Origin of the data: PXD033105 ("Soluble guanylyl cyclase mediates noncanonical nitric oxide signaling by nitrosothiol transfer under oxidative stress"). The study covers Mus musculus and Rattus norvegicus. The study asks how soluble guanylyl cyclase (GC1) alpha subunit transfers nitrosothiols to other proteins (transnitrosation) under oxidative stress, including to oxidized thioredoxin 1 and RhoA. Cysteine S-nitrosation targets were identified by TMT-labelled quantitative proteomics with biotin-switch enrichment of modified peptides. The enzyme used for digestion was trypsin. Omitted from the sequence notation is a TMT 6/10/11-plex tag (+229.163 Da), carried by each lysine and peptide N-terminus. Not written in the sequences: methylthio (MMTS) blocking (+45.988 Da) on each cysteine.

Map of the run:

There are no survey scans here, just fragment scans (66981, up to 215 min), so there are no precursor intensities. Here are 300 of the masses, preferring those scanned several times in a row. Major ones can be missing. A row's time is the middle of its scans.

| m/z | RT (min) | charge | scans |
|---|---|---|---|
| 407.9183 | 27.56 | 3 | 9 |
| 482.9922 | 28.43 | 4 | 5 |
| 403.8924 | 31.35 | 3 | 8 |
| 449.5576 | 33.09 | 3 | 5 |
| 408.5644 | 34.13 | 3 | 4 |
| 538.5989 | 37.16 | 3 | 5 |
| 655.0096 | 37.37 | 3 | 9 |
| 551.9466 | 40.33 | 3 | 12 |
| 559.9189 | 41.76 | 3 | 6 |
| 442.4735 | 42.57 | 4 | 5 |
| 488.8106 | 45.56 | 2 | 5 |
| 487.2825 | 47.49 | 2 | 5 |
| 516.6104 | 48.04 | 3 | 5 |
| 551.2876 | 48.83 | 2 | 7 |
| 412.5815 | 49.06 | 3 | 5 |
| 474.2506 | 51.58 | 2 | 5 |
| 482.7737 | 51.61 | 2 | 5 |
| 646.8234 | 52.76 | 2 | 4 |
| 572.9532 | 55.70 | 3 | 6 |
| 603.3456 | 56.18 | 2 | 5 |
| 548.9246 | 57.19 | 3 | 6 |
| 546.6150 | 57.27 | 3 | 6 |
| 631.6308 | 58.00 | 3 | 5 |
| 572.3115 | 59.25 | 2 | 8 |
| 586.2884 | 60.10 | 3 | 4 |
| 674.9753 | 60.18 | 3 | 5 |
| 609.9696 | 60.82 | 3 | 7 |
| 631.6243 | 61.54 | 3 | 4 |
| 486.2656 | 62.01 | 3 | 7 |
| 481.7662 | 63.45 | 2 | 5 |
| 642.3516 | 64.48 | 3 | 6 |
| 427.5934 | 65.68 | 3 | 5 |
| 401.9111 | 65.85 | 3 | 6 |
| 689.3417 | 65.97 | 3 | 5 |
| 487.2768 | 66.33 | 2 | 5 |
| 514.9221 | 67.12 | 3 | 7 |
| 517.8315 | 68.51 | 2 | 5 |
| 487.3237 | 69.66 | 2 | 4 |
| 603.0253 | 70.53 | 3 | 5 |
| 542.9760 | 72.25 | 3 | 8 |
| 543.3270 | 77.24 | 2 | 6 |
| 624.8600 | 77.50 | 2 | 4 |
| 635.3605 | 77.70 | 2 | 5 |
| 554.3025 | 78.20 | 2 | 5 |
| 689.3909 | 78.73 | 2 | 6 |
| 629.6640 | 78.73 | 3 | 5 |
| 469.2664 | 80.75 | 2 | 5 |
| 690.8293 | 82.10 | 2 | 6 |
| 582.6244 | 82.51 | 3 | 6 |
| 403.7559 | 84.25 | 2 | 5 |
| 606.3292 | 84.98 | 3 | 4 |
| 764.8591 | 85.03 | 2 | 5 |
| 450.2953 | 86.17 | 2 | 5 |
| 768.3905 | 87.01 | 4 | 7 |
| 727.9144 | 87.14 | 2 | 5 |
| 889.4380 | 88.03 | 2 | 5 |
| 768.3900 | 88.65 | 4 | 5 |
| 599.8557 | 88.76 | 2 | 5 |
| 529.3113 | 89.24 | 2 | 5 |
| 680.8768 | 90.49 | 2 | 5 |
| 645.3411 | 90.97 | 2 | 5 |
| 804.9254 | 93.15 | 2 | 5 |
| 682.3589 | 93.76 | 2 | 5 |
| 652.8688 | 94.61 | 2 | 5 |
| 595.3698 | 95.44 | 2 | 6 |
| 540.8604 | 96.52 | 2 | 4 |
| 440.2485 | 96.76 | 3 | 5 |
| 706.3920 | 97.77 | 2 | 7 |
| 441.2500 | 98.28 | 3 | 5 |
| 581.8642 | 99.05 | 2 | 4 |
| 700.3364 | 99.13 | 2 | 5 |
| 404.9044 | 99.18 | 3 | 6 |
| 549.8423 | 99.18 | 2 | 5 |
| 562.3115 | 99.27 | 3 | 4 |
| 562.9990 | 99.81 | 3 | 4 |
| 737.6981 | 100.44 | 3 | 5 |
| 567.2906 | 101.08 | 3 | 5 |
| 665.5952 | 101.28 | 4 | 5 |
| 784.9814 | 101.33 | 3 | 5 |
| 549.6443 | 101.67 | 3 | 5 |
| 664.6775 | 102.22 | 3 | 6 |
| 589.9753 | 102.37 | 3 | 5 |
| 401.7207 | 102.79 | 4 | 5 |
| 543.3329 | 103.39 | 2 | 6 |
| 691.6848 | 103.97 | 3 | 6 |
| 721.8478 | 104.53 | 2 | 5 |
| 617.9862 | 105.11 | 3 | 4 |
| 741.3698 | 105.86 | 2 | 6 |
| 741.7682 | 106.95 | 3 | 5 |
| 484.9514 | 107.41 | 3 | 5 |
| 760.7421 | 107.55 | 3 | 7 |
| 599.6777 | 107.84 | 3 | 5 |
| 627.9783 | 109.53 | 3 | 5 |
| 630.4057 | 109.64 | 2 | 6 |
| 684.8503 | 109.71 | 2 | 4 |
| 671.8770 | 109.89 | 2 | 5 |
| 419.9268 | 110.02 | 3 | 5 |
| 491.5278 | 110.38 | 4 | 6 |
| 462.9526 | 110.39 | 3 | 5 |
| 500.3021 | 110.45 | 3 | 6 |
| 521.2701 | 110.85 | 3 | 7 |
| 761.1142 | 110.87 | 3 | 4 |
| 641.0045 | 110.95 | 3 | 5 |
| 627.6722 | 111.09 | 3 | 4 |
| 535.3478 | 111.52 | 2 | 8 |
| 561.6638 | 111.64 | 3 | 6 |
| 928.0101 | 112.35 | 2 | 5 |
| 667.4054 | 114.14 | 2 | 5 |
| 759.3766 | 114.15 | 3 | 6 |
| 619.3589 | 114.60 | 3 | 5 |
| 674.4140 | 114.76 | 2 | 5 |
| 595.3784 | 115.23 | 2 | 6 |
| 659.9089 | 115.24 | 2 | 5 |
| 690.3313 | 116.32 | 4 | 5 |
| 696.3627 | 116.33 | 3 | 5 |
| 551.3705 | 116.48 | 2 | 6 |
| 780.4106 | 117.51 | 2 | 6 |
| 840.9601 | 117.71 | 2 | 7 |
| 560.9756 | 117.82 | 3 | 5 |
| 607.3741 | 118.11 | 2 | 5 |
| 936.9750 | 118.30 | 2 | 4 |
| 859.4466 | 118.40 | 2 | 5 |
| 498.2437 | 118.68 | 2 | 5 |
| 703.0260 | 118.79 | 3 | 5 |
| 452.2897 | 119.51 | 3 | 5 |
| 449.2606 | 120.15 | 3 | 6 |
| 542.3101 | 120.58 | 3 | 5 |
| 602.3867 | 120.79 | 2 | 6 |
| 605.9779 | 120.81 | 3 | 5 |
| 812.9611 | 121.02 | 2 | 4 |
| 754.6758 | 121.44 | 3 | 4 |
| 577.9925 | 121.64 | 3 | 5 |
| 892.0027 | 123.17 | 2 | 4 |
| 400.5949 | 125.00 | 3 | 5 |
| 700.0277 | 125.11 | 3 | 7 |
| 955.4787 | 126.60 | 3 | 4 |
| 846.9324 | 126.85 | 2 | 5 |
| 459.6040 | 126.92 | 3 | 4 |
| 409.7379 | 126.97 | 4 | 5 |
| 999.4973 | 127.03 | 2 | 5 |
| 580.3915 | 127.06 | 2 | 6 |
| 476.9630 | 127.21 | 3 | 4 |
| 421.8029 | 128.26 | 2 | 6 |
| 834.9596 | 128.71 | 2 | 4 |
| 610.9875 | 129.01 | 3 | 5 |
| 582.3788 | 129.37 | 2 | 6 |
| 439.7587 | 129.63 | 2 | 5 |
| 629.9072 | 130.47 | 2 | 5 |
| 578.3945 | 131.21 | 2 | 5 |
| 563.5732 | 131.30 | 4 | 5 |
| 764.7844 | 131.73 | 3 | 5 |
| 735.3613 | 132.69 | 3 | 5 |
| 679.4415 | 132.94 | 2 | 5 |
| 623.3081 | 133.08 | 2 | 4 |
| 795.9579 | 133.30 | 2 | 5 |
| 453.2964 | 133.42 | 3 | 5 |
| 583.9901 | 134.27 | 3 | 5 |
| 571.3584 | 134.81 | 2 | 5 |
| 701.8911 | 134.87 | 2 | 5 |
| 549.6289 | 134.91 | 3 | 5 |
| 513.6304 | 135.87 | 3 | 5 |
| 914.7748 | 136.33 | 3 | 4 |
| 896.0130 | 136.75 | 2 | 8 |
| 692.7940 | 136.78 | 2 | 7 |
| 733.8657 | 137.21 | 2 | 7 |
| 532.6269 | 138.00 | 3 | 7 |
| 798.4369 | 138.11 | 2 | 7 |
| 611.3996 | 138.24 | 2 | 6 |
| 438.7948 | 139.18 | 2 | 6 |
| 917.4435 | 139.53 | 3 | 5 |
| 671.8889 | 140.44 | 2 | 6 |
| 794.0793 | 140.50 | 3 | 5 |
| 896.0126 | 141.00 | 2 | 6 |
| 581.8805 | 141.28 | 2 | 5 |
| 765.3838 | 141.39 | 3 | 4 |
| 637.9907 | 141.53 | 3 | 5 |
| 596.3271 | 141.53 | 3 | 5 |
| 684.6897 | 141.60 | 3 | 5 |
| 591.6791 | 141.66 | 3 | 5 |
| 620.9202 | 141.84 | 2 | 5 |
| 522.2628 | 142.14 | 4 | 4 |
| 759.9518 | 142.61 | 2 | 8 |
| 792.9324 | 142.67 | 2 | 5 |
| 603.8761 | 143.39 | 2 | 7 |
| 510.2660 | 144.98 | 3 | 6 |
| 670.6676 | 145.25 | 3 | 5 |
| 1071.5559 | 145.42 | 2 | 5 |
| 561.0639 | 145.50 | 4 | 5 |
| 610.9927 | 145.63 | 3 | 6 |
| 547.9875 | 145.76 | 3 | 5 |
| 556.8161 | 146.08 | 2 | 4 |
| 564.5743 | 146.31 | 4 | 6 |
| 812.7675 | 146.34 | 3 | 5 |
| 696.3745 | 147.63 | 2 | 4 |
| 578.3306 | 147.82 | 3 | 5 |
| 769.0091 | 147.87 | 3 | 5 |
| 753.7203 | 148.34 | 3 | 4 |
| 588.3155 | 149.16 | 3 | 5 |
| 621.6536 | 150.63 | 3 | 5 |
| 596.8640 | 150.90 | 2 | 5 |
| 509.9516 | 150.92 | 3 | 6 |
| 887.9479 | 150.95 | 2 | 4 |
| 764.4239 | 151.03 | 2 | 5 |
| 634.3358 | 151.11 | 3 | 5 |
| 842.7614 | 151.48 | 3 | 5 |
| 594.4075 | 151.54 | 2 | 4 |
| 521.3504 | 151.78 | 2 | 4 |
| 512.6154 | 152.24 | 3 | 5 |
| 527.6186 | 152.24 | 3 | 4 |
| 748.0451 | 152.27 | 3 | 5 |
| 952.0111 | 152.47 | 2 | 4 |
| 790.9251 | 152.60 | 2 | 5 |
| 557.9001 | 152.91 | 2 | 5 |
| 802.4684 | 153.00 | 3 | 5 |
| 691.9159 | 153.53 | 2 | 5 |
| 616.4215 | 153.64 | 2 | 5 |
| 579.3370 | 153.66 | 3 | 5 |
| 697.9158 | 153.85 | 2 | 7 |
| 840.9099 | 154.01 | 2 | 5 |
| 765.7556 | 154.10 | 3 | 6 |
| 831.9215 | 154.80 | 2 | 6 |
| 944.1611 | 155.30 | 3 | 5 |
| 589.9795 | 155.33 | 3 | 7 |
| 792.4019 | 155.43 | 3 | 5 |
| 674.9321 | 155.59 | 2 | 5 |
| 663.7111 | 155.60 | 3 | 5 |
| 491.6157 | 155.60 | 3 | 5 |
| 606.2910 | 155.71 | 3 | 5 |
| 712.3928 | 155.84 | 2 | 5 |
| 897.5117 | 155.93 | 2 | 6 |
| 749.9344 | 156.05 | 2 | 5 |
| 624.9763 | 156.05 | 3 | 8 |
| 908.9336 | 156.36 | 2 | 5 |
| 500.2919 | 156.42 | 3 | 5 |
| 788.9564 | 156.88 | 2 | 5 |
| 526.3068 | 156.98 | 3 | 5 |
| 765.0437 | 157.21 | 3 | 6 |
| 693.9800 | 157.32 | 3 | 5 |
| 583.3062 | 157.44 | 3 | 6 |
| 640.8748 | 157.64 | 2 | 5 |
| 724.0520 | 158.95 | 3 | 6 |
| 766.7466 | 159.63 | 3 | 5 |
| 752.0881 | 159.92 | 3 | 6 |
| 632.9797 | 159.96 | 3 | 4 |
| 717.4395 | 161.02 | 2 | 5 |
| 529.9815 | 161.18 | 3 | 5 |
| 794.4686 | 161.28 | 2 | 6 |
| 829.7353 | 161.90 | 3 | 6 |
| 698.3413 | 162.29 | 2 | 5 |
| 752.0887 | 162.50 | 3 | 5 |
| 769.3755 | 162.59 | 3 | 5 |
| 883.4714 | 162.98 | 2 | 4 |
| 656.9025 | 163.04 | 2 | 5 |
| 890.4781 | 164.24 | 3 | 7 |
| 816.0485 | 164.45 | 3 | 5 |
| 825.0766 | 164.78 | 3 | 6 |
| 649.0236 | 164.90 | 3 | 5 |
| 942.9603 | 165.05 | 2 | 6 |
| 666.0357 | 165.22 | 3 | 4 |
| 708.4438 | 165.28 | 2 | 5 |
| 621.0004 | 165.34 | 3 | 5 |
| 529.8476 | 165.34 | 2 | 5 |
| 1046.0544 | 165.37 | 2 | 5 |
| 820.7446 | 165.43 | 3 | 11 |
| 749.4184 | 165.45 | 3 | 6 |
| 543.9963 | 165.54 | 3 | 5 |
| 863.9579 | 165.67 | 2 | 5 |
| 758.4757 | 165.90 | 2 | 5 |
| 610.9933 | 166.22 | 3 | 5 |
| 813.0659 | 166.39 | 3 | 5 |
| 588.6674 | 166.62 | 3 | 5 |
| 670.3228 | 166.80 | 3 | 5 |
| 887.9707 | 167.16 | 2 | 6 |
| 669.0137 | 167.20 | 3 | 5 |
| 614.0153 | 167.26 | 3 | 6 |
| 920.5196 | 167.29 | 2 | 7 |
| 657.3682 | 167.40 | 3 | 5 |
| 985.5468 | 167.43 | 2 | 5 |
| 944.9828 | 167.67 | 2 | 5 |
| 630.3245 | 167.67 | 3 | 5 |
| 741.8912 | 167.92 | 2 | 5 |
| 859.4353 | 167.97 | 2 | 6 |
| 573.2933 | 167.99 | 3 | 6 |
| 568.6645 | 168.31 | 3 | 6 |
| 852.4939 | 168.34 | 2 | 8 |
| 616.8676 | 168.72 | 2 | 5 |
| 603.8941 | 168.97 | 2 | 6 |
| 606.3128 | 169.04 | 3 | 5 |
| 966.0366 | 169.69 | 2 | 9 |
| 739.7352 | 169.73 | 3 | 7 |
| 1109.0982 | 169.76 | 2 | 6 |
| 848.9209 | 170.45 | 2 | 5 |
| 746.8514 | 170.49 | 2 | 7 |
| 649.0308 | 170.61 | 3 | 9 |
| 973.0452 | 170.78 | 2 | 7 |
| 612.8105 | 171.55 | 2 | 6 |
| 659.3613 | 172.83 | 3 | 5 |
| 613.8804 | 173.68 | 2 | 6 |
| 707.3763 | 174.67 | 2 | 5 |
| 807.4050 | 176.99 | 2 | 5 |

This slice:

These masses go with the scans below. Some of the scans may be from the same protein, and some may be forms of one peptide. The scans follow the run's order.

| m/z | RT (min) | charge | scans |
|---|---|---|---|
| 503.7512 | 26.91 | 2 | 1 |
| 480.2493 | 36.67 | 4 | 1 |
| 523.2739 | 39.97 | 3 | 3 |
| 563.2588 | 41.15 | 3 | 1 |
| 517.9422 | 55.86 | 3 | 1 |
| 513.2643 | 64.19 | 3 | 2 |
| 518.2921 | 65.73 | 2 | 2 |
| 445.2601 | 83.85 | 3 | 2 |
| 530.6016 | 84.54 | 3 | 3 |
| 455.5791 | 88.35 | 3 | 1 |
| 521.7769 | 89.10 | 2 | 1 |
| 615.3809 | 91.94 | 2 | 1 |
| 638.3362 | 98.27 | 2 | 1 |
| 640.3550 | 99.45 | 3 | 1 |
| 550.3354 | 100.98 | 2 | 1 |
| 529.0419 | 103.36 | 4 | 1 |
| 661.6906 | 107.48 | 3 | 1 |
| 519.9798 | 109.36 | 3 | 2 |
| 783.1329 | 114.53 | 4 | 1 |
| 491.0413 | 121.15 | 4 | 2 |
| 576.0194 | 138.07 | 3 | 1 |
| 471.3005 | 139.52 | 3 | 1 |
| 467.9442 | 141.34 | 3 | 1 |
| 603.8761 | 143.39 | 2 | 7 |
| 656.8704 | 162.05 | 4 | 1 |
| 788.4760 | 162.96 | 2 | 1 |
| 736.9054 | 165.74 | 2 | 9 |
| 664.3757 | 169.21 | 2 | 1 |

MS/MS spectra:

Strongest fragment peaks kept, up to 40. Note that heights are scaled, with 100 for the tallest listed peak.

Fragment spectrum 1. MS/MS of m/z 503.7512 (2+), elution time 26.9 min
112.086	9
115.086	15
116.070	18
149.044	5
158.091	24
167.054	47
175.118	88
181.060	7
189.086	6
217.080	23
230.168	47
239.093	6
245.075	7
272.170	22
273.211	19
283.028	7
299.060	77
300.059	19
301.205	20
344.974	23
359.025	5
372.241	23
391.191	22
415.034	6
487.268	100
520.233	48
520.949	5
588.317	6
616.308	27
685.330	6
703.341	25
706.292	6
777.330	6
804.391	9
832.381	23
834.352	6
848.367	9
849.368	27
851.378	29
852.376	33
Explained peaks: 175.118 [y1+] | 391.191 [y3+] | 520.233 [y4+] | 706.292 [y6+] | 301.205 [b1+] | 372.241 [b2+] | 487.268 [b3+] | 616.308 [b4+] | 703.341 [b5+] | 832.381 [b6+] | 158.091 [y1-NH3+] | 685.330 [b5-H2O+] | 273.211 [a1+] | 588.317 [a4+] | 804.391 [a6+] | 189.086 [int. ES-CO] | 217.080 [int. ES] | 245.075 [int. DE] | 112.086 [immonium R-NH3] | 230.168 [intact tag]
ID: AADESER
Estimated probability: 99%

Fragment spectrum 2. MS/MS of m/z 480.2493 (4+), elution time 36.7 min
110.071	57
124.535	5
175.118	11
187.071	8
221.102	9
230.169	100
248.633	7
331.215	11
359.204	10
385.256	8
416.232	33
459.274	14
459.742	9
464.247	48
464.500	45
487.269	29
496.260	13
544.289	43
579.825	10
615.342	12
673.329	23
Explained peaks: 175.118 [y1+] | 416.232 [b2+] | 487.269 [b3+] | 544.289 [b4+] | 673.329 [b5+] | 579.825 [b7++] | 615.342 [b8++] | 359.204 [y3-CH4SO+] | 496.260 [y4-CH4SO+] | 331.215 [a1+] | 459.274 [a3+] | 464.247 [prec-CH4SO++++] | 187.071 [int. GE] | 110.071 [immonium H] | 230.169 [intact tag] | 464.500 [prec-CH4SO++++ 13C]
ID: EGAGEQKAEHM(+15.99)TR
Estimated probability: 99%

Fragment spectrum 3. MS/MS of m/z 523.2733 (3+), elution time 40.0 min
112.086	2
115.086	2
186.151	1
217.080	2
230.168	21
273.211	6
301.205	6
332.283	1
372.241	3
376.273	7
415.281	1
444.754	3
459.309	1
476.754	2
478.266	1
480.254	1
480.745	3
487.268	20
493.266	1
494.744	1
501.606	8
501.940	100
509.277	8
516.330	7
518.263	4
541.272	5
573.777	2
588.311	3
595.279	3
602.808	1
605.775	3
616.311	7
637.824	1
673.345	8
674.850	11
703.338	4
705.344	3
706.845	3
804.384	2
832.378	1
Against scan 1, the neutral mass is about 561.31 Da heavier. Shared peaks include scan 1's b1+, b2+, b3+, b4+, b5+ and b6+.
Explained peaks: 376.273 [y1+] | 476.754 [y6++] | 541.272 [y7++] | 301.205 [b1+] | 372.241 [b2+] | 487.268 [b3+] | 616.311 [b4+] | 703.338 [b5+] | 832.378 [b6+] | 494.744 [b7++] | 459.309 [y2-CH4SO+] | 516.330 [y3-CH4SO+] | 444.754 [y6-CH4SO++] | 509.277 [y7-CH4SO++] | 273.211 [a1+] | 588.311 [a4+] | 804.384 [a6+] | 501.940 [prec-CH4SO+++] | 112.086 [immonium R-NH3] | 230.168 [intact tag]
ID: AADESERGM(+15.99)K
Estimated probability: 99%

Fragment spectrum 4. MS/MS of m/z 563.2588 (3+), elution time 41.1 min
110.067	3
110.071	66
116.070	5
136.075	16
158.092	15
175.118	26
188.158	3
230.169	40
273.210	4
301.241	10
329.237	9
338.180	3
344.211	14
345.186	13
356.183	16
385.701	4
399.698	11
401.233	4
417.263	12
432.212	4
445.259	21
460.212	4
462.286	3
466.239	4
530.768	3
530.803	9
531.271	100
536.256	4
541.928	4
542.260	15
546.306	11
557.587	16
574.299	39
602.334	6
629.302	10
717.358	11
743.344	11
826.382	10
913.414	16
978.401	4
Explained peaks: 175.118 [y1+] | 338.180 [y2+] | 466.239 [y3+] | 629.302 [y4+] | 743.344 [y5+] | 344.211 [b1+] | 445.259 [b2+] | 574.299 [b3+] | 356.183 [b4++] | 399.698 [b5++] | 158.092 [y1-NH3+] | 826.382 [y6-CH4SO+] | 913.414 [y7-CH4SO+] | 417.263 [a2+] | 546.306 [a3+] | 541.928 [prec-CH4SO+++] | 557.587 [prec-NH3+++] | 110.071 [immonium H] | 136.075 [immonium Y] | 230.169 [intact tag]
ID: NTEHSM(+15.99)NYQYR
Estimated probability: 99%

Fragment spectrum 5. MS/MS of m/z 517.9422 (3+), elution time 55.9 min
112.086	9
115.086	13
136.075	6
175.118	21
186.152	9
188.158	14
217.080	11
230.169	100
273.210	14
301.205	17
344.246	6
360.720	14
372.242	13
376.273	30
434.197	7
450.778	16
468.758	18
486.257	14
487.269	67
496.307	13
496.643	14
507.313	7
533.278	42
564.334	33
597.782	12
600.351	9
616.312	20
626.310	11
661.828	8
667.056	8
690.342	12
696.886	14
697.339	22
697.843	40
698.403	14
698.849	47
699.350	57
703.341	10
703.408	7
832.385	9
Compared with scan 3, this peptide measures about 15.99 Da lighter. Recurring here: scan 3's b1+, b2+, b3+, b4+, b5+, b6+ and y1+. Shifted by that mass, divided by the ion's charge: that scan's y6++ to 468.758, y7++ to 533.278.
Explained peaks: 376.273 [y1+] | 507.313 [y2+] | 564.334 [y3+] | 360.720 [y4++] | 468.758 [y6++] | 533.278 [y7++] | 626.310 [y9++] | 301.205 [b1+] | 372.242 [b2+] | 487.269 [b3+] | 616.312 [b4+] | 703.341 [b5+] | 832.385 [b6+] | 703.408 [y4-NH3+] | 273.210 [a1+] | 344.246 [a2+] | 112.086 [immonium R-NH3] | 230.169 [intact tag]
ID: AADESERGMK
Estimated probability: 99%

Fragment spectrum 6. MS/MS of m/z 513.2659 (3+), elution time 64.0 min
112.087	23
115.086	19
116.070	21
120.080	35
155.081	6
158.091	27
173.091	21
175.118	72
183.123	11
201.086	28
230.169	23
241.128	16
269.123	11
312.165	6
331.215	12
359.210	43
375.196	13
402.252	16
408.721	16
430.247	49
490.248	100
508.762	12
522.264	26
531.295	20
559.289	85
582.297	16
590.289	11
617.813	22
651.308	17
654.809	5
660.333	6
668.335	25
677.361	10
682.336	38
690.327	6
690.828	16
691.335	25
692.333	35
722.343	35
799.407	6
Explained peaks: 175.118 [y1+] | 375.196 [y3+] | 522.264 [y4+] | 651.308 [y5+] | 722.343 [y6+] | 490.248 [y8++] | 590.289 [y10++] | 359.210 [b1+] | 430.247 [b2+] | 559.289 [b3+] | 660.333 [b4+] | 408.721 [b5++] | 508.762 [b7++] | 582.297 [b8++] | 617.813 [b9++] | 682.336 [b10++] | 158.091 [y1-NH3+] | 799.407 [b5-NH3+] | 331.215 [a1+] | 402.252 [a2+] | 531.295 [a3+] | 173.091 [int. AE-CO] | 201.086 [int. AE] | 112.087 [immonium R-NH3] | 120.080 [immonium F] | 230.169 [intact tag]
ID: EAETRAEFAER
Estimated probability: 90%

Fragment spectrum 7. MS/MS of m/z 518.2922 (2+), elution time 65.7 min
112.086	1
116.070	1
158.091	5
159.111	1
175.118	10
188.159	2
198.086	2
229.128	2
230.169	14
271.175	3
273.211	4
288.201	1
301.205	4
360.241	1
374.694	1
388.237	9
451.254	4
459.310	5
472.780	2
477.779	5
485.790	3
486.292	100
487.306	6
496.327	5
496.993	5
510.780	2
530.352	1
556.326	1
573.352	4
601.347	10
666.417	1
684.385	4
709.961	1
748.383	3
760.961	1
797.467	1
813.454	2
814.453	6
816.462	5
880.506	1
Explained peaks: 175.118 [y1+] | 288.201 [y2+] | 301.205 [b1+] | 388.237 [b2+] | 487.306 [b3+] | 601.347 [b4+] | 748.383 [b5+] | 158.091 [y1-NH3+] | 271.175 [y2-NH3+] | 684.385 [b5-CH4SO+] | 797.467 [b6-CH4SO+] | 273.211 [a1+] | 360.241 [a2+] | 459.310 [a3+] | 573.352 [a4+] | 486.292 [prec-CH4SO++] | 112.086 [immonium R-NH3] | 230.169 [intact tag]
ID: ASVNM(+15.99)LR
Estimated probability: 99%

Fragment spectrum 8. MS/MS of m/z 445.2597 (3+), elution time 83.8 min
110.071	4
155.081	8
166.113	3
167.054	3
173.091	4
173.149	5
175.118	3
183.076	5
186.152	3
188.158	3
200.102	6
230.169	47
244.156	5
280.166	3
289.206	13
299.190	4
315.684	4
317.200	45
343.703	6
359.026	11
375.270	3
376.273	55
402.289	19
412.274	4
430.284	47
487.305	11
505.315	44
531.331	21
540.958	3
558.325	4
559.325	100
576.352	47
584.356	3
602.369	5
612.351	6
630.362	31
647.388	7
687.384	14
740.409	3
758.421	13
Explained peaks: 376.273 [y1+] | 505.315 [y2+] | 576.352 [y3+] | 317.200 [b1+] | 430.284 [b2+] | 559.325 [b3+] | 630.362 [b4+] | 758.421 [b5+] | 487.305 [y2-H2O+] | 244.156 [y2-H2O++] | 280.166 [y3-NH3++] | 687.384 [y4-NH3+] | 343.703 [y4-H2O++] | 412.274 [b2-H2O+] | 612.351 [b4-H2O+] | 740.409 [b5-H2O+] | 289.206 [a1+] | 402.289 [a2+] | 531.331 [a3+] | 602.369 [a4+] | 200.102 [int. AQ] | 230.169 [intact tag]
ID: SLEAQAEK
Estimated probability: 99%

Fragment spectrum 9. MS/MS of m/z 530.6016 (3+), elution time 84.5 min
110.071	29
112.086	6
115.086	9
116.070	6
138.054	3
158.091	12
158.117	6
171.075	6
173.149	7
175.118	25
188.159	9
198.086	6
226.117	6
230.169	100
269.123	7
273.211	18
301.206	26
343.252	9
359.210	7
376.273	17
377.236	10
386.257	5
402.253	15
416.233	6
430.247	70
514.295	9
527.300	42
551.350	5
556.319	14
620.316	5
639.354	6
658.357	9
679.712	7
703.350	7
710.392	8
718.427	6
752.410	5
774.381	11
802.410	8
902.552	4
Explained peaks: 175.118 [y1+] | 620.316 [y5+] | 301.206 [b1+] | 430.247 [b2+] | 527.300 [b3+] | 752.410 [b5+] | 158.091 [y1-NH3+] | 556.319 [y5-CH4SO+] | 703.350 [y6-CH4SO+] | 273.211 [a1+] | 402.253 [a2+] | 112.086 [immonium R-NH3] | 230.169 [intact tag]
ID: AEPPQAM(+15.99)NALM(+15.99)R
Estimated probability: 99%

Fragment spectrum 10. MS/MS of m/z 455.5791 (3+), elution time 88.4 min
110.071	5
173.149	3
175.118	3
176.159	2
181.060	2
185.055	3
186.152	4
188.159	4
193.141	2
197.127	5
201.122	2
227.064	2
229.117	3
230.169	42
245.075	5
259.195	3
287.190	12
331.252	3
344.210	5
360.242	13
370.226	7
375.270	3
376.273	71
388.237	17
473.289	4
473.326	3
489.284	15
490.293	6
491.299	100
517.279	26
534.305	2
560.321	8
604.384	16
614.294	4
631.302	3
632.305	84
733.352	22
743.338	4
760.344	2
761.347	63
Explained peaks: 376.273 [y1+] | 491.299 [y2+] | 604.384 [y3+] | 287.190 [b1+] | 388.237 [b2+] | 517.279 [b3+] | 632.305 [b4+] | 761.347 [b5+] | 473.289 [y2-H2O+] | 370.226 [b2-H2O+] | 614.294 [b4-H2O+] | 743.338 [b5-H2O+] | 259.195 [a1+] | 360.242 [a2+] | 489.284 [a3+] | 733.352 [a5+] | 201.122 [int. LD-CO] | 227.064 [int. ED-H2O] | 229.117 [int. LD] | 245.075 [int. ED] | 230.169 [intact tag]
ID: GTEDELDK
Estimated probability: 99%

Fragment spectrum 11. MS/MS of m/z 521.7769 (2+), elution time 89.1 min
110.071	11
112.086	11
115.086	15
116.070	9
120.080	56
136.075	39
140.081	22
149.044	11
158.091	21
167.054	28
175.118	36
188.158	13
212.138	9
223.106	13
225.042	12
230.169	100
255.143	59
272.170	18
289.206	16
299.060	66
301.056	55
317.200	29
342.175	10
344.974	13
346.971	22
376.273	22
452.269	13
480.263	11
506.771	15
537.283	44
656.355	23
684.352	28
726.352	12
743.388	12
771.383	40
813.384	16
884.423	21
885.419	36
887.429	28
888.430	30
Explained peaks: 175.118 [y1+] | 272.170 [y2+] | 726.352 [y6+] | 317.200 [b1+] | 480.263 [b2+] | 537.283 [b3+] | 684.352 [b4+] | 771.383 [b5+] | 158.091 [y1-NH3+] | 255.143 [y2-NH3+] | 342.175 [y3-NH3+] | 289.206 [a1+] | 452.269 [a2+] | 656.355 [a4+] | 743.388 [a5+] | 112.086 [immonium R-NH3] | 120.080 [immonium F] | 136.075 [immonium Y] | 230.169 [intact tag]
ID: SYGFSPR
Estimated probability: 99%

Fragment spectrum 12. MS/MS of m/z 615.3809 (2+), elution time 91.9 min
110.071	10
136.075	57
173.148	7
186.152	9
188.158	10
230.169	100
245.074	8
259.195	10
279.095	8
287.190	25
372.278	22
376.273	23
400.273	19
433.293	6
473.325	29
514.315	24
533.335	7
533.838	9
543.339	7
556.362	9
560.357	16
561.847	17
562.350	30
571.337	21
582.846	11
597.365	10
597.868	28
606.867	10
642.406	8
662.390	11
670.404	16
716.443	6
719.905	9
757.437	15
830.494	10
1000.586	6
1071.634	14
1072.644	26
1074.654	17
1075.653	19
Explained peaks: 376.273 [y1+] | 473.325 [y2+] | 560.357 [y3+] | 716.443 [y5+] | 830.494 [y6+] | 287.190 [b1+] | 400.273 [b2+] | 514.315 [b3+] | 571.337 [b4+] | 670.404 [b5+] | 757.437 [b6+] | 259.195 [a1+] | 372.278 [a2+] | 543.339 [a4+] | 642.406 [a5+] | 606.867 [prec-NH3++] | 230.169 [intact tag]
ID: GINGVSPK
Estimated probability: 99%

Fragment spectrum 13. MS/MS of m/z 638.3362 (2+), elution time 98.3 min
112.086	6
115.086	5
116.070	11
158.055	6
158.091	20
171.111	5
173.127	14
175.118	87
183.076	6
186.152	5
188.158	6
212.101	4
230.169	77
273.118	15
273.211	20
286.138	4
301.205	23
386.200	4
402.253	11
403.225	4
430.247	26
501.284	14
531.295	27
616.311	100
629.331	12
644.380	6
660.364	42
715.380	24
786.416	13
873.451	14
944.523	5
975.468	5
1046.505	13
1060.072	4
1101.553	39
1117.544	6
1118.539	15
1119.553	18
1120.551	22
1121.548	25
Explained peaks: 175.118 [y1+] | 403.225 [y3+] | 660.364 [y6+] | 975.468 [y9+] | 301.205 [b1+] | 430.247 [b2+] | 501.284 [b3+] | 616.311 [b4+] | 715.380 [b5+] | 786.416 [b6+] | 873.451 [b7+] | 1101.553 [b9+] | 158.091 [y1-NH3+] | 273.118 [y2-NH3+] | 386.200 [y3-NH3+] | 273.211 [a1+] | 402.253 [a2+] | 629.331 [prec-H2O++] | 171.111 [int. VA] | 286.138 [int. ADV] | 112.086 [immonium R-NH3] | 230.169 [intact tag]
ID: AEADVASLN(+0.98)R
Estimated probability: 99%

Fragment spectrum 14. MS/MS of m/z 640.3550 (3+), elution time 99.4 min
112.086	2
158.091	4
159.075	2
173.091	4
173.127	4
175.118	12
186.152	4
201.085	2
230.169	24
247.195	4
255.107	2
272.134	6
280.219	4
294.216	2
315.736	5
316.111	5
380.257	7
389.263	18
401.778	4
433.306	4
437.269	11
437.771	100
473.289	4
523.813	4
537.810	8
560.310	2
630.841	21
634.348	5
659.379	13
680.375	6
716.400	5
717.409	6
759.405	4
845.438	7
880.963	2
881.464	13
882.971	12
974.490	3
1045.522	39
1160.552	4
Explained peaks: 175.118 [y1+] | 560.310 [y5+] | 659.379 [y6+] | 845.438 [y8+] | 974.490 [y9+] | 1045.522 [y10+] | 1160.552 [y11+] | 294.216 [b1++] | 380.257 [b3++] | 437.771 [b4++] | 473.289 [b5++] | 537.810 [b6++] | 630.841 [b8++] | 680.375 [b9++] | 759.405 [b11++] | 158.091 [y1-NH3+] | 272.134 [y2-NH3+] | 634.348 [prec-H2O+++] | 159.075 [int. AS] | 173.091 [int. AT] | 201.085 [int. AE] | 316.111 [int. DAE] | 112.086 [immonium R-NH3] | 230.169 [intact tag]
ID: KATDAEADVASLNR
Estimated probability: 99%

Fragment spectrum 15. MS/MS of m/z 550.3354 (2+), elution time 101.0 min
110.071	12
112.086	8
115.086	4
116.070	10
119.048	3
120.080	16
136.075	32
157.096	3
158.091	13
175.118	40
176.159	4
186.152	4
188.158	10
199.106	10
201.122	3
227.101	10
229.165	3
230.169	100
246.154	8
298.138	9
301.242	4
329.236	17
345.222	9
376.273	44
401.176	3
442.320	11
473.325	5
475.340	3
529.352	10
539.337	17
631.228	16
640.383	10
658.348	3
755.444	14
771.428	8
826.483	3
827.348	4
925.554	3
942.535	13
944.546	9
Explained peaks: 175.118 [y1+] | 345.222 [y3+] | 658.348 [y6+] | 771.428 [y7+] | 329.236 [b1+] | 442.320 [b2+] | 529.352 [b3+] | 755.444 [b5+] | 826.483 [b6+] | 925.554 [b7+] | 158.091 [y1-NH3+] | 301.242 [a1+] | 298.138 [int. PEA] | 112.086 [immonium R-NH3] | 230.169 [intact tag]
ID: VLSPEAVR
Estimated probability: 99%

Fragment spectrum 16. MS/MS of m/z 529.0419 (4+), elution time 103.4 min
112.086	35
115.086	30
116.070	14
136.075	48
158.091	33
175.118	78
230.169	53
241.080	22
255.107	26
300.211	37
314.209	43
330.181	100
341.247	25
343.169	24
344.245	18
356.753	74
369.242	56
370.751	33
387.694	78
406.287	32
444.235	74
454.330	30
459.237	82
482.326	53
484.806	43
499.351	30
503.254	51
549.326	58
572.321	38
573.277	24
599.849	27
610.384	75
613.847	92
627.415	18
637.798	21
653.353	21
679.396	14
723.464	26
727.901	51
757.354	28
Explained peaks: 175.118 [y1+] | 503.254 [y4+] | 330.181 [y5++] | 387.694 [y6++] | 444.235 [y7++] | 573.277 [y9++] | 637.798 [y10++] | 499.351 [b2+] | 627.415 [b3+] | 314.209 [b3++] | 370.751 [b4++] | 484.806 [b6++] | 549.326 [b7++] | 613.847 [b8++] | 727.901 [b10++] | 158.091 [y1-NH3+] | 757.354 [y6-NH3+] | 482.326 [b2-NH3+] | 610.384 [b3-NH3+] | 723.464 [b4-NH3+] | 343.169 [int. DRA] | 112.086 [immonium R-NH3] | 230.169 [intact tag]
ID: RIQLVEEELDRAQER
Estimated probability: 99%

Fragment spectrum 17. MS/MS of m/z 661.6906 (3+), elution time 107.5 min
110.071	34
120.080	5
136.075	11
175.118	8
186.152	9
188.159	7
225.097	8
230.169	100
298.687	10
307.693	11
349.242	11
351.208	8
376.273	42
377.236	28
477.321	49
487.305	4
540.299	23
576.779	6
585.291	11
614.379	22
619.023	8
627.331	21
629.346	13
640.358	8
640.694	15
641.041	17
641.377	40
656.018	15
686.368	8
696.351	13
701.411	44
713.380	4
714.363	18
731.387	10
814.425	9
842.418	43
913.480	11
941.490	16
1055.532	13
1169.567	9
Explained peaks: 376.273 [y1+] | 477.321 [y2+] | 614.379 [y3+] | 307.693 [y3++] | 701.411 [y4+] | 351.208 [y4++] | 377.236 [b1+] | 540.299 [b2+] | 627.331 [b3+] | 714.363 [b4+] | 842.418 [b5+] | 941.490 [b6+] | 1055.532 [b7+] | 1169.567 [b8+] | 298.687 [y3-H2O++] | 713.380 [y11-H2O++] | 696.351 [b4-H2O+] | 349.242 [a1+] | 686.368 [a4+] | 814.425 [a5+] | 656.018 [prec-NH3+++] | 225.097 [int. SH] | 110.071 [immonium H] | 120.080 [immonium F] | 136.075 [immonium Y] | 230.169 [intact tag]
ID: FYSSQVNNISHTK
Estimated probability: 99%

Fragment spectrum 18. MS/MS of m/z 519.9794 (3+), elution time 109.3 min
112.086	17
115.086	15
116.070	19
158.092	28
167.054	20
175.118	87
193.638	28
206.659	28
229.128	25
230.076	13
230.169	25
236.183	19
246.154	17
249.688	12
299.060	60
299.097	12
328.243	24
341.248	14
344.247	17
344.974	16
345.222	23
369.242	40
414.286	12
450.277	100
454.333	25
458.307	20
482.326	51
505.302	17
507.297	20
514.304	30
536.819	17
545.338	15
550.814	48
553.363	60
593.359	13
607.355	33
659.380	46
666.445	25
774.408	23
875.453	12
Explained peaks: 175.118 [y1+] | 246.154 [y2+] | 345.222 [y3+] | 458.307 [y4+] | 545.338 [y5+] | 659.380 [y6+] | 774.408 [y7+] | 875.453 [y8+] | 193.638 [b1++] | 450.277 [b6++] | 507.297 [b7++] | 550.814 [b8++] | 607.355 [b9++] | 158.092 [y1-NH3+] | 229.128 [y2-NH3+] | 482.326 [b2-NH3+] | 553.363 [b3-NH3+] | 666.445 [b4-NH3+] | 514.304 [prec-NH3+++] | 230.076 [int. DN] | 112.086 [immonium R-NH3] | 230.169 [intact tag]
ID: RIALTDNSLVAR
Estimated probability: 99%

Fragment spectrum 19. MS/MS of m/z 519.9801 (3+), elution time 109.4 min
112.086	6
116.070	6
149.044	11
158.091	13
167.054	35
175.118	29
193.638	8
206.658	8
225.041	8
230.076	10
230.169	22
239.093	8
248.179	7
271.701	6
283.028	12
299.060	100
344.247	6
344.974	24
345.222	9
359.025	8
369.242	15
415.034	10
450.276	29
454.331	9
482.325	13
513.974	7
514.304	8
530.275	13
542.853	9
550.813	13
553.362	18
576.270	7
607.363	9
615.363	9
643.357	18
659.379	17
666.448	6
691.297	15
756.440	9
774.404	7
Same precursor as scan 18 and at about the same time. Recurring here: that scan's b1++, b6++, b8++, y1+, y3+, y6+ and y7+.
Explained peaks: 175.118 [y1+] | 345.222 [y3+] | 659.379 [y6+] | 774.404 [y7+] | 193.638 [b1++] | 450.276 [b6++] | 550.813 [b8++] | 158.091 [y1-NH3+] | 482.325 [b2-NH3+] | 553.362 [b3-NH3+] | 666.448 [b4-NH3+] | 513.974 [prec-H2O+++] | 514.304 [prec-NH3+++] | 112.086 [immonium R-NH3] | 230.169 [intact tag]
ID: RIALTDNSLVAR
Estimated probability: 99%

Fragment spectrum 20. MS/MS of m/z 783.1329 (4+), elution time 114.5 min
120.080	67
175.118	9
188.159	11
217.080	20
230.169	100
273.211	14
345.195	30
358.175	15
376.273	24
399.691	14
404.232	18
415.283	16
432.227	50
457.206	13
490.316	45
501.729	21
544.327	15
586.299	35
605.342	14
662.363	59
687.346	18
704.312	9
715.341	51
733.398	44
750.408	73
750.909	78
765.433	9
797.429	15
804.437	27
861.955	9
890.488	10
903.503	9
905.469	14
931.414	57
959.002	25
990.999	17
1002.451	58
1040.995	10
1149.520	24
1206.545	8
Explained peaks: 376.273 [y1+] | 490.316 [y2+] | 605.342 [y3+] | 662.363 [y4+] | 733.398 [y5+] | 804.437 [y6+] | 903.503 [y7+] | 797.429 [y11++] | 861.955 [y12++] | 905.469 [y13++] | 990.999 [y15++] | 345.195 [b1+] | 432.227 [b2+] | 586.299 [b4+] | 715.341 [b5+] | 931.414 [b7+] | 1002.451 [b8+] | 1149.520 [b9+] | 1206.545 [b10+] | 765.433 [y11-CH4SO++] | 959.002 [y15-CH4SO++] | 404.232 [a2+] | 687.346 [a5+] | 217.080 [int. TD] | 415.283 [int. GK] | 544.327 [int. EGK] | 120.080 [immonium F] | 230.169 [intact tag]
ID: DSPGETDAFGNSEGKEM(+15.99)VAAGDNK
Estimated probability: 99%

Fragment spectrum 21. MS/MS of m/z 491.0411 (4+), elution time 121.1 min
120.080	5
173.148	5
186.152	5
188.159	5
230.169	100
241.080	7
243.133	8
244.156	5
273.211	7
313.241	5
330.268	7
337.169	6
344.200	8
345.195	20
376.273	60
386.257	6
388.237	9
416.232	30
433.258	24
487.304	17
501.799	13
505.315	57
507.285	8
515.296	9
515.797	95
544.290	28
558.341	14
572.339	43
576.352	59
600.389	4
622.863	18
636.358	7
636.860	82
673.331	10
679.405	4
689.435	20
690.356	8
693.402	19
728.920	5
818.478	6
Explained peaks: 376.273 [y1+] | 505.315 [y2+] | 576.352 [y3+] | 689.435 [y4+] | 818.478 [y5+] | 345.195 [b1+] | 416.232 [b2+] | 544.290 [b3+] | 673.331 [b4+] | 515.797 [b5++] | 572.339 [b6++] | 636.860 [b7++] | 693.402 [b8++] | 728.920 [b9++] | 487.304 [y2-H2O+] | 244.156 [y2-H2O++] | 558.341 [y3-H2O+] | 507.285 [b5-NH3++] | 388.237 [a2+] | 243.133 [int. LE] | 600.389 [int. EKL] | 230.169 [intact tag]
ID: DAQEKLELAEK
Estimated probability: 99%

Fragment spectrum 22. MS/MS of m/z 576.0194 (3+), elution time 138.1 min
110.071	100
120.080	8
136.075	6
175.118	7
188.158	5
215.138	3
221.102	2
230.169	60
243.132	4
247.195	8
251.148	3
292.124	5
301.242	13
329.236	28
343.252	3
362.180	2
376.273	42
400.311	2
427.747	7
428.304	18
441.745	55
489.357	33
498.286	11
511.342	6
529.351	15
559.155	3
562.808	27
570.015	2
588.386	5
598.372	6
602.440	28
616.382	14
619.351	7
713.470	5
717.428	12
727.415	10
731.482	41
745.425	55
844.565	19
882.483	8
Explained peaks: 376.273 [y1+] | 489.357 [y2+] | 602.440 [y3+] | 731.482 [y4+] | 844.565 [y5+] | 329.236 [b1+] | 428.304 [b2+] | 529.351 [b3+] | 616.382 [b4+] | 745.425 [b5+] | 882.483 [b6+] | 441.745 [b6++] | 498.286 [b7++] | 562.808 [b8++] | 619.351 [b9++] | 713.470 [y4-H2O+] | 511.342 [b3-H2O+] | 598.372 [b4-H2O+] | 727.415 [b5-H2O+] | 301.242 [a1+] | 400.311 [a2+] | 588.386 [a4+] | 717.428 [a5+] | 570.015 [prec-H2O+++] | 215.138 [int. LE-CO] | 243.132 [int. LE] | 251.148 [int. HL] | 110.071 [immonium H] | 230.169 [intact tag]
ID: VVTSEHLELLK
Estimated probability: 99%

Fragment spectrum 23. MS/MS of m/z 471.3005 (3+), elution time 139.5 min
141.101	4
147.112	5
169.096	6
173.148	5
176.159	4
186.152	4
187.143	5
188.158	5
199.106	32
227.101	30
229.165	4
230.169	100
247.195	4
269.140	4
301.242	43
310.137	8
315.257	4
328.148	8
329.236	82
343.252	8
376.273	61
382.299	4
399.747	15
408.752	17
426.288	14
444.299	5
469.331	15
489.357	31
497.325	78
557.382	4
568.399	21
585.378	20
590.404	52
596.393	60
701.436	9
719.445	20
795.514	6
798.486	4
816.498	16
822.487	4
Explained peaks: 376.273 [y1+] | 489.357 [y2+] | 590.404 [y3+] | 719.445 [y4+] | 816.498 [y5+] | 408.752 [y5++] | 329.236 [b1+] | 426.288 [b2+] | 497.325 [b3+] | 596.393 [b4+] | 822.487 [b6+] | 701.436 [y4-H2O+] | 798.486 [y5-H2O+] | 399.747 [y5-H2O++] | 301.242 [a1+] | 469.331 [a3+] | 568.399 [a4+] | 141.101 [int. PA-CO] | 169.096 [int. PA] | 199.106 [int. PE-CO] | 227.101 [int. PE] | 310.137 [int. PET-H2O] | 328.148 [int. PET] | 230.169 [intact tag]
ID: VPAVPETLK
Estimated probability: 99%

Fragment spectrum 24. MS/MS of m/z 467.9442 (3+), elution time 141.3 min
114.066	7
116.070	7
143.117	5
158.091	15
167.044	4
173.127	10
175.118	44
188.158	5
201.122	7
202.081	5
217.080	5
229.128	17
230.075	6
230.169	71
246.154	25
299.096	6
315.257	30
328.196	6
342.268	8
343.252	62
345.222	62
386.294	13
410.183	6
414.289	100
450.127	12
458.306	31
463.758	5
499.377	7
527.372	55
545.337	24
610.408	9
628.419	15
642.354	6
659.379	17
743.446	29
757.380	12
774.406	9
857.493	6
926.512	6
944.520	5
Relative to scan 18, the neutral mass is about 156.11 Da lighter. Shared peaks include that scan's y1+, y2+, y3+, y4+, y5+, y6+ and y7+.
Explained peaks: 175.118 [y1+] | 246.154 [y2+] | 345.222 [y3+] | 458.306 [y4+] | 545.337 [y5+] | 659.379 [y6+] | 774.406 [y7+] | 343.252 [b1+] | 414.289 [b2+] | 527.372 [b3+] | 628.419 [b4+] | 743.446 [b5+] | 857.493 [b6+] | 944.520 [b7+] | 158.091 [y1-NH3+] | 229.128 [y2-NH3+] | 328.196 [y3-NH3+] | 642.354 [y6-NH3+] | 757.380 [y7-NH3+] | 610.408 [b4-H2O+] | 926.512 [b7-H2O+] | 315.257 [a1+] | 386.294 [a2+] | 499.377 [a3+] | 173.127 [int. SL-CO] | 201.122 [int. SL] | 202.081 [int. NS] | 217.080 [int. TD] | 230.075 [int. DN] | 230.169 [intact tag]
ID: IALTDNSLVAR
Estimated probability: 99%

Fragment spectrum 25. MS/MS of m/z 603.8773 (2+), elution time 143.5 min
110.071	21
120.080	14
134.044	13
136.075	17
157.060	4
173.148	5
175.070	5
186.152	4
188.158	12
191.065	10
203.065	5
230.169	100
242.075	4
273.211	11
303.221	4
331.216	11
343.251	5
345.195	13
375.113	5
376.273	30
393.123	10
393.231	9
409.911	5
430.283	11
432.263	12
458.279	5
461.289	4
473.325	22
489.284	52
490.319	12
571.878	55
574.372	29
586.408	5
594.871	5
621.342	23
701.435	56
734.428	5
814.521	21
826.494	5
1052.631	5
Explained peaks: none made
ID: no peptide assigned

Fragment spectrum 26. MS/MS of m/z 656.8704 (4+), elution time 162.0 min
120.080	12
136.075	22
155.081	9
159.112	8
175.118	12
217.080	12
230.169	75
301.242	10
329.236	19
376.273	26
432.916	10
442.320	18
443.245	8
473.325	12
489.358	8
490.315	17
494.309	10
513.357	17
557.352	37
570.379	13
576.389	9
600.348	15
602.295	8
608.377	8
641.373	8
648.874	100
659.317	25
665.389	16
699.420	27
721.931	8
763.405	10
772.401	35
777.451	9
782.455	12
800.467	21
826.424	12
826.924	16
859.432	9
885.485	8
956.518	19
Explained peaks: 376.273 [y1+] | 494.309 [y6++] | 600.348 [y8++] | 648.874 [y9++] | 432.916 [y9+++] | 763.405 [y11++] | 329.236 [b1+] | 442.320 [b2+] | 513.357 [b3+] | 570.379 [b4+] | 699.420 [b5+] | 800.467 [b6+] | 782.455 [b6-H2O+] | 301.242 [a1+] | 230.169 [intact tag]
ID: VLAGETLSVNDPPDVLDRQK
Estimated probability: 99%

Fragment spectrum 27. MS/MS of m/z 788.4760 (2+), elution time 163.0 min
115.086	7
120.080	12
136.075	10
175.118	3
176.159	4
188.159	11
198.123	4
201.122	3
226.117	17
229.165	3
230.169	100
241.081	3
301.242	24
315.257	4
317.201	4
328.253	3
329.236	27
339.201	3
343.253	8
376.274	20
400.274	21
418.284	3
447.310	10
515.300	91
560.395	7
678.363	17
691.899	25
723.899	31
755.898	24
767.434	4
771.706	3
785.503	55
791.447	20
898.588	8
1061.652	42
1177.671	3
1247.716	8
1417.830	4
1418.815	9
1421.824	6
Explained peaks: 376.274 [y1+] | 447.310 [y2+] | 560.395 [y3+] | 785.503 [y5+] | 898.588 [y6+] | 1061.652 [y7+] | 1247.716 [y9+] | 329.236 [b1+] | 400.274 [b2+] | 515.300 [b3+] | 678.363 [b4+] | 791.447 [b5+] | 301.242 [a1+] | 198.123 [int. PQ-CO] | 226.117 [int. PQ] | 339.201 [int. IPQ] | 136.075 [immonium Y] | 230.169 [intact tag]
ID: VADYIPQLAK
Estimated probability: 99%

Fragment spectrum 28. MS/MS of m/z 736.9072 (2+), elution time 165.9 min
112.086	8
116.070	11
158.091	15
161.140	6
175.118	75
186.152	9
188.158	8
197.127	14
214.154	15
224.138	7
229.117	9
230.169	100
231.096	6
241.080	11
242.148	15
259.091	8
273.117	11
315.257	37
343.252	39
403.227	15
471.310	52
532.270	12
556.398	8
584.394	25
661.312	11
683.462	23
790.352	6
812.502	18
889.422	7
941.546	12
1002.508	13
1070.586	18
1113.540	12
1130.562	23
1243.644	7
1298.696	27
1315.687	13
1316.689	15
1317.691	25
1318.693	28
Explained peaks: 175.118 [y1+] | 403.227 [y3+] | 532.270 [y4+] | 661.312 [y5+] | 790.352 [y6+] | 889.422 [y7+] | 1002.508 [y8+] | 1130.562 [y9+] | 343.252 [b1+] | 471.310 [b2+] | 584.394 [b3+] | 683.462 [b4+] | 812.502 [b5+] | 941.546 [b6+] | 1070.586 [b7+] | 1298.696 [b9+] | 158.091 [y1-NH3+] | 273.117 [y2-NH3+] | 1113.540 [y9-NH3+] | 315.257 [a1+] | 556.398 [a3+] | 214.154 [int. QL-CO] | 229.117 [int. VE] | 231.096 [int. EE-CO] | 241.080 [int. EE-H2O] | 242.148 [int. QL] | 259.091 [int. EE] | 112.086 [immonium R-NH3] | 230.169 [intact tag]
ID: IQLVEEELDR
Estimated probability: 99%

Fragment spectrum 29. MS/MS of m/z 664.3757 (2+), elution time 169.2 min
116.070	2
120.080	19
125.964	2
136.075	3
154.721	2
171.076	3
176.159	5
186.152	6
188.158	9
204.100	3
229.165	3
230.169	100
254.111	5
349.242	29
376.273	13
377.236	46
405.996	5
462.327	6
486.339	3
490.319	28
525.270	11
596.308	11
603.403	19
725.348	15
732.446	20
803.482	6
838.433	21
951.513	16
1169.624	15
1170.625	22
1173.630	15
Explained peaks: 376.273 [y1+] | 525.270 [y2+] | 596.308 [y3+] | 725.348 [y4+] | 838.433 [y5+] | 951.513 [y6+] | 377.236 [b1+] | 490.319 [b2+] | 603.403 [b3+] | 732.446 [b4+] | 803.482 [b5+] | 349.242 [a1+] | 462.327 [a2+] | 120.080 [immonium F] | 230.169 [intact tag]
ID: FLLEACK
Estimated probability: 98%

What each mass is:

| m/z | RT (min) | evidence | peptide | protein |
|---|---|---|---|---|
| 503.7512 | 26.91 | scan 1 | AADESER | Tpm1 (or a close relative) |
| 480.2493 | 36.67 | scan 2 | EGAGEQKAEHM(+15.99)TR | Ilf3 |
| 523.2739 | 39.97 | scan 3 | AADESERGM(+15.99)K | Tpm1 (or a close relative) |
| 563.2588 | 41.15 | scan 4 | NTEHSM(+15.99)NYQYR | Ilf3 |
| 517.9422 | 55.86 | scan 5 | AADESERGMK | Tpm1 (or a close relative) |
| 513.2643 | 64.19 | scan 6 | EAETRAEFAER | Tpm1 (or a close relative) |
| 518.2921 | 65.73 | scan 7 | ASVNM(+15.99)LR | Rpl7 |
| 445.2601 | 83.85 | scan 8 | SLEAQAEK | Tpm1 (or a close relative) |
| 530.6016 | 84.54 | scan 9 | AEPPQAM(+15.99)NALM(+15.99)R | Ilf3 |
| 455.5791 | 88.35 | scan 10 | GTEDELDK | Tpm1 (or a close relative) |
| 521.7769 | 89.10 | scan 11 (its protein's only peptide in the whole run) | SYGFSPR | Sirpa (rests on one peptide) |
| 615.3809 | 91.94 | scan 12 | GINGVSPK | Rpl7 |
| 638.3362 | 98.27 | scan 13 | AEADVASLN(+0.98)R | Tpm1 (or a close relative) |
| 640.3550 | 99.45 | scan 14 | KATDAEADVASLNR | Tpm1 (or a close relative) |
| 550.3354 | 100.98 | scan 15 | VLSPEAVR | Gls |
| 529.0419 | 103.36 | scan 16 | RIQLVEEELDRAQER | Tpm1 (or a close relative) |
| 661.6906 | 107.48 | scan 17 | FYSSQVNNISHTK | Wasl |
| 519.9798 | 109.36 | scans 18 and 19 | RIALTDNSLVAR | Rpl7 |
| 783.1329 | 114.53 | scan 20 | DSPGETDAFGNSEGKEM(+15.99)VAAGDNK | Gls |
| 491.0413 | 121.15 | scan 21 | DAQEKLELAEK | Tpm1 (or a close relative) |
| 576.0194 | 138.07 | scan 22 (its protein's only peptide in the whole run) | VVTSEHLELLK | Aptx (rests on one peptide) |
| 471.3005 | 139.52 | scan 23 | VPAVPETLK | Rpl7 |
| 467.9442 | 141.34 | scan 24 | IALTDNSLVAR | Rpl7 |
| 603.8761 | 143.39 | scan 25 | unlabelled | - |
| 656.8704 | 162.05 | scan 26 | VLAGETLSVNDPPDVLDRQK | Ilf3 |
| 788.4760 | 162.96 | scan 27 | VADYIPQLAK | Gls |
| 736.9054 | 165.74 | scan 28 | IQLVEEELDR | Tpm1 (or a close relative) |
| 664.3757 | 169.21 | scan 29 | FLLEACK | Gls (or a close relative) |

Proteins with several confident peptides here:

- Scans 1, 3, 5, 6, 8, 10, 13, 14, 16, 21 and 28: 10 peptides of Tropomyosin alpha-1 chain (Tpm1, P04692, Rattus norvegicus). These scans cover residues 52-59, 66-105, 119-128, 206-213 and 234-244 of its 284 residues. Each could also come from a close relative.
- Scans 2, 4, 9 and 26: 4 peptides of Interleukin enhancer-binding factor 3 (Ilf3, Q9JIL3, Rattus norvegicus). These scans cover residues 75-87, 183-202, 397-408 and 887-897 of its 897 residues.
- Scans 7, 12, 18, 19, 23 and 24: 5 peptides of Large ribosomal subunit protein uL30 (Rpl7, P05426, Rattus norvegicus). These scans cover residues 23-31, 109-116, 140-146 and 178-189 of its 260 residues.
- Scans 15, 20, 27 and 29: 4 peptides of Glutaminase kidney isoform, mitochondrial (Gls, P13264, Rattus norvegicus). These scans cover residues 112-135, 251-260, 452-459 and 609-615 of its 674 residues. 1 of the peptides could also come from a close relative.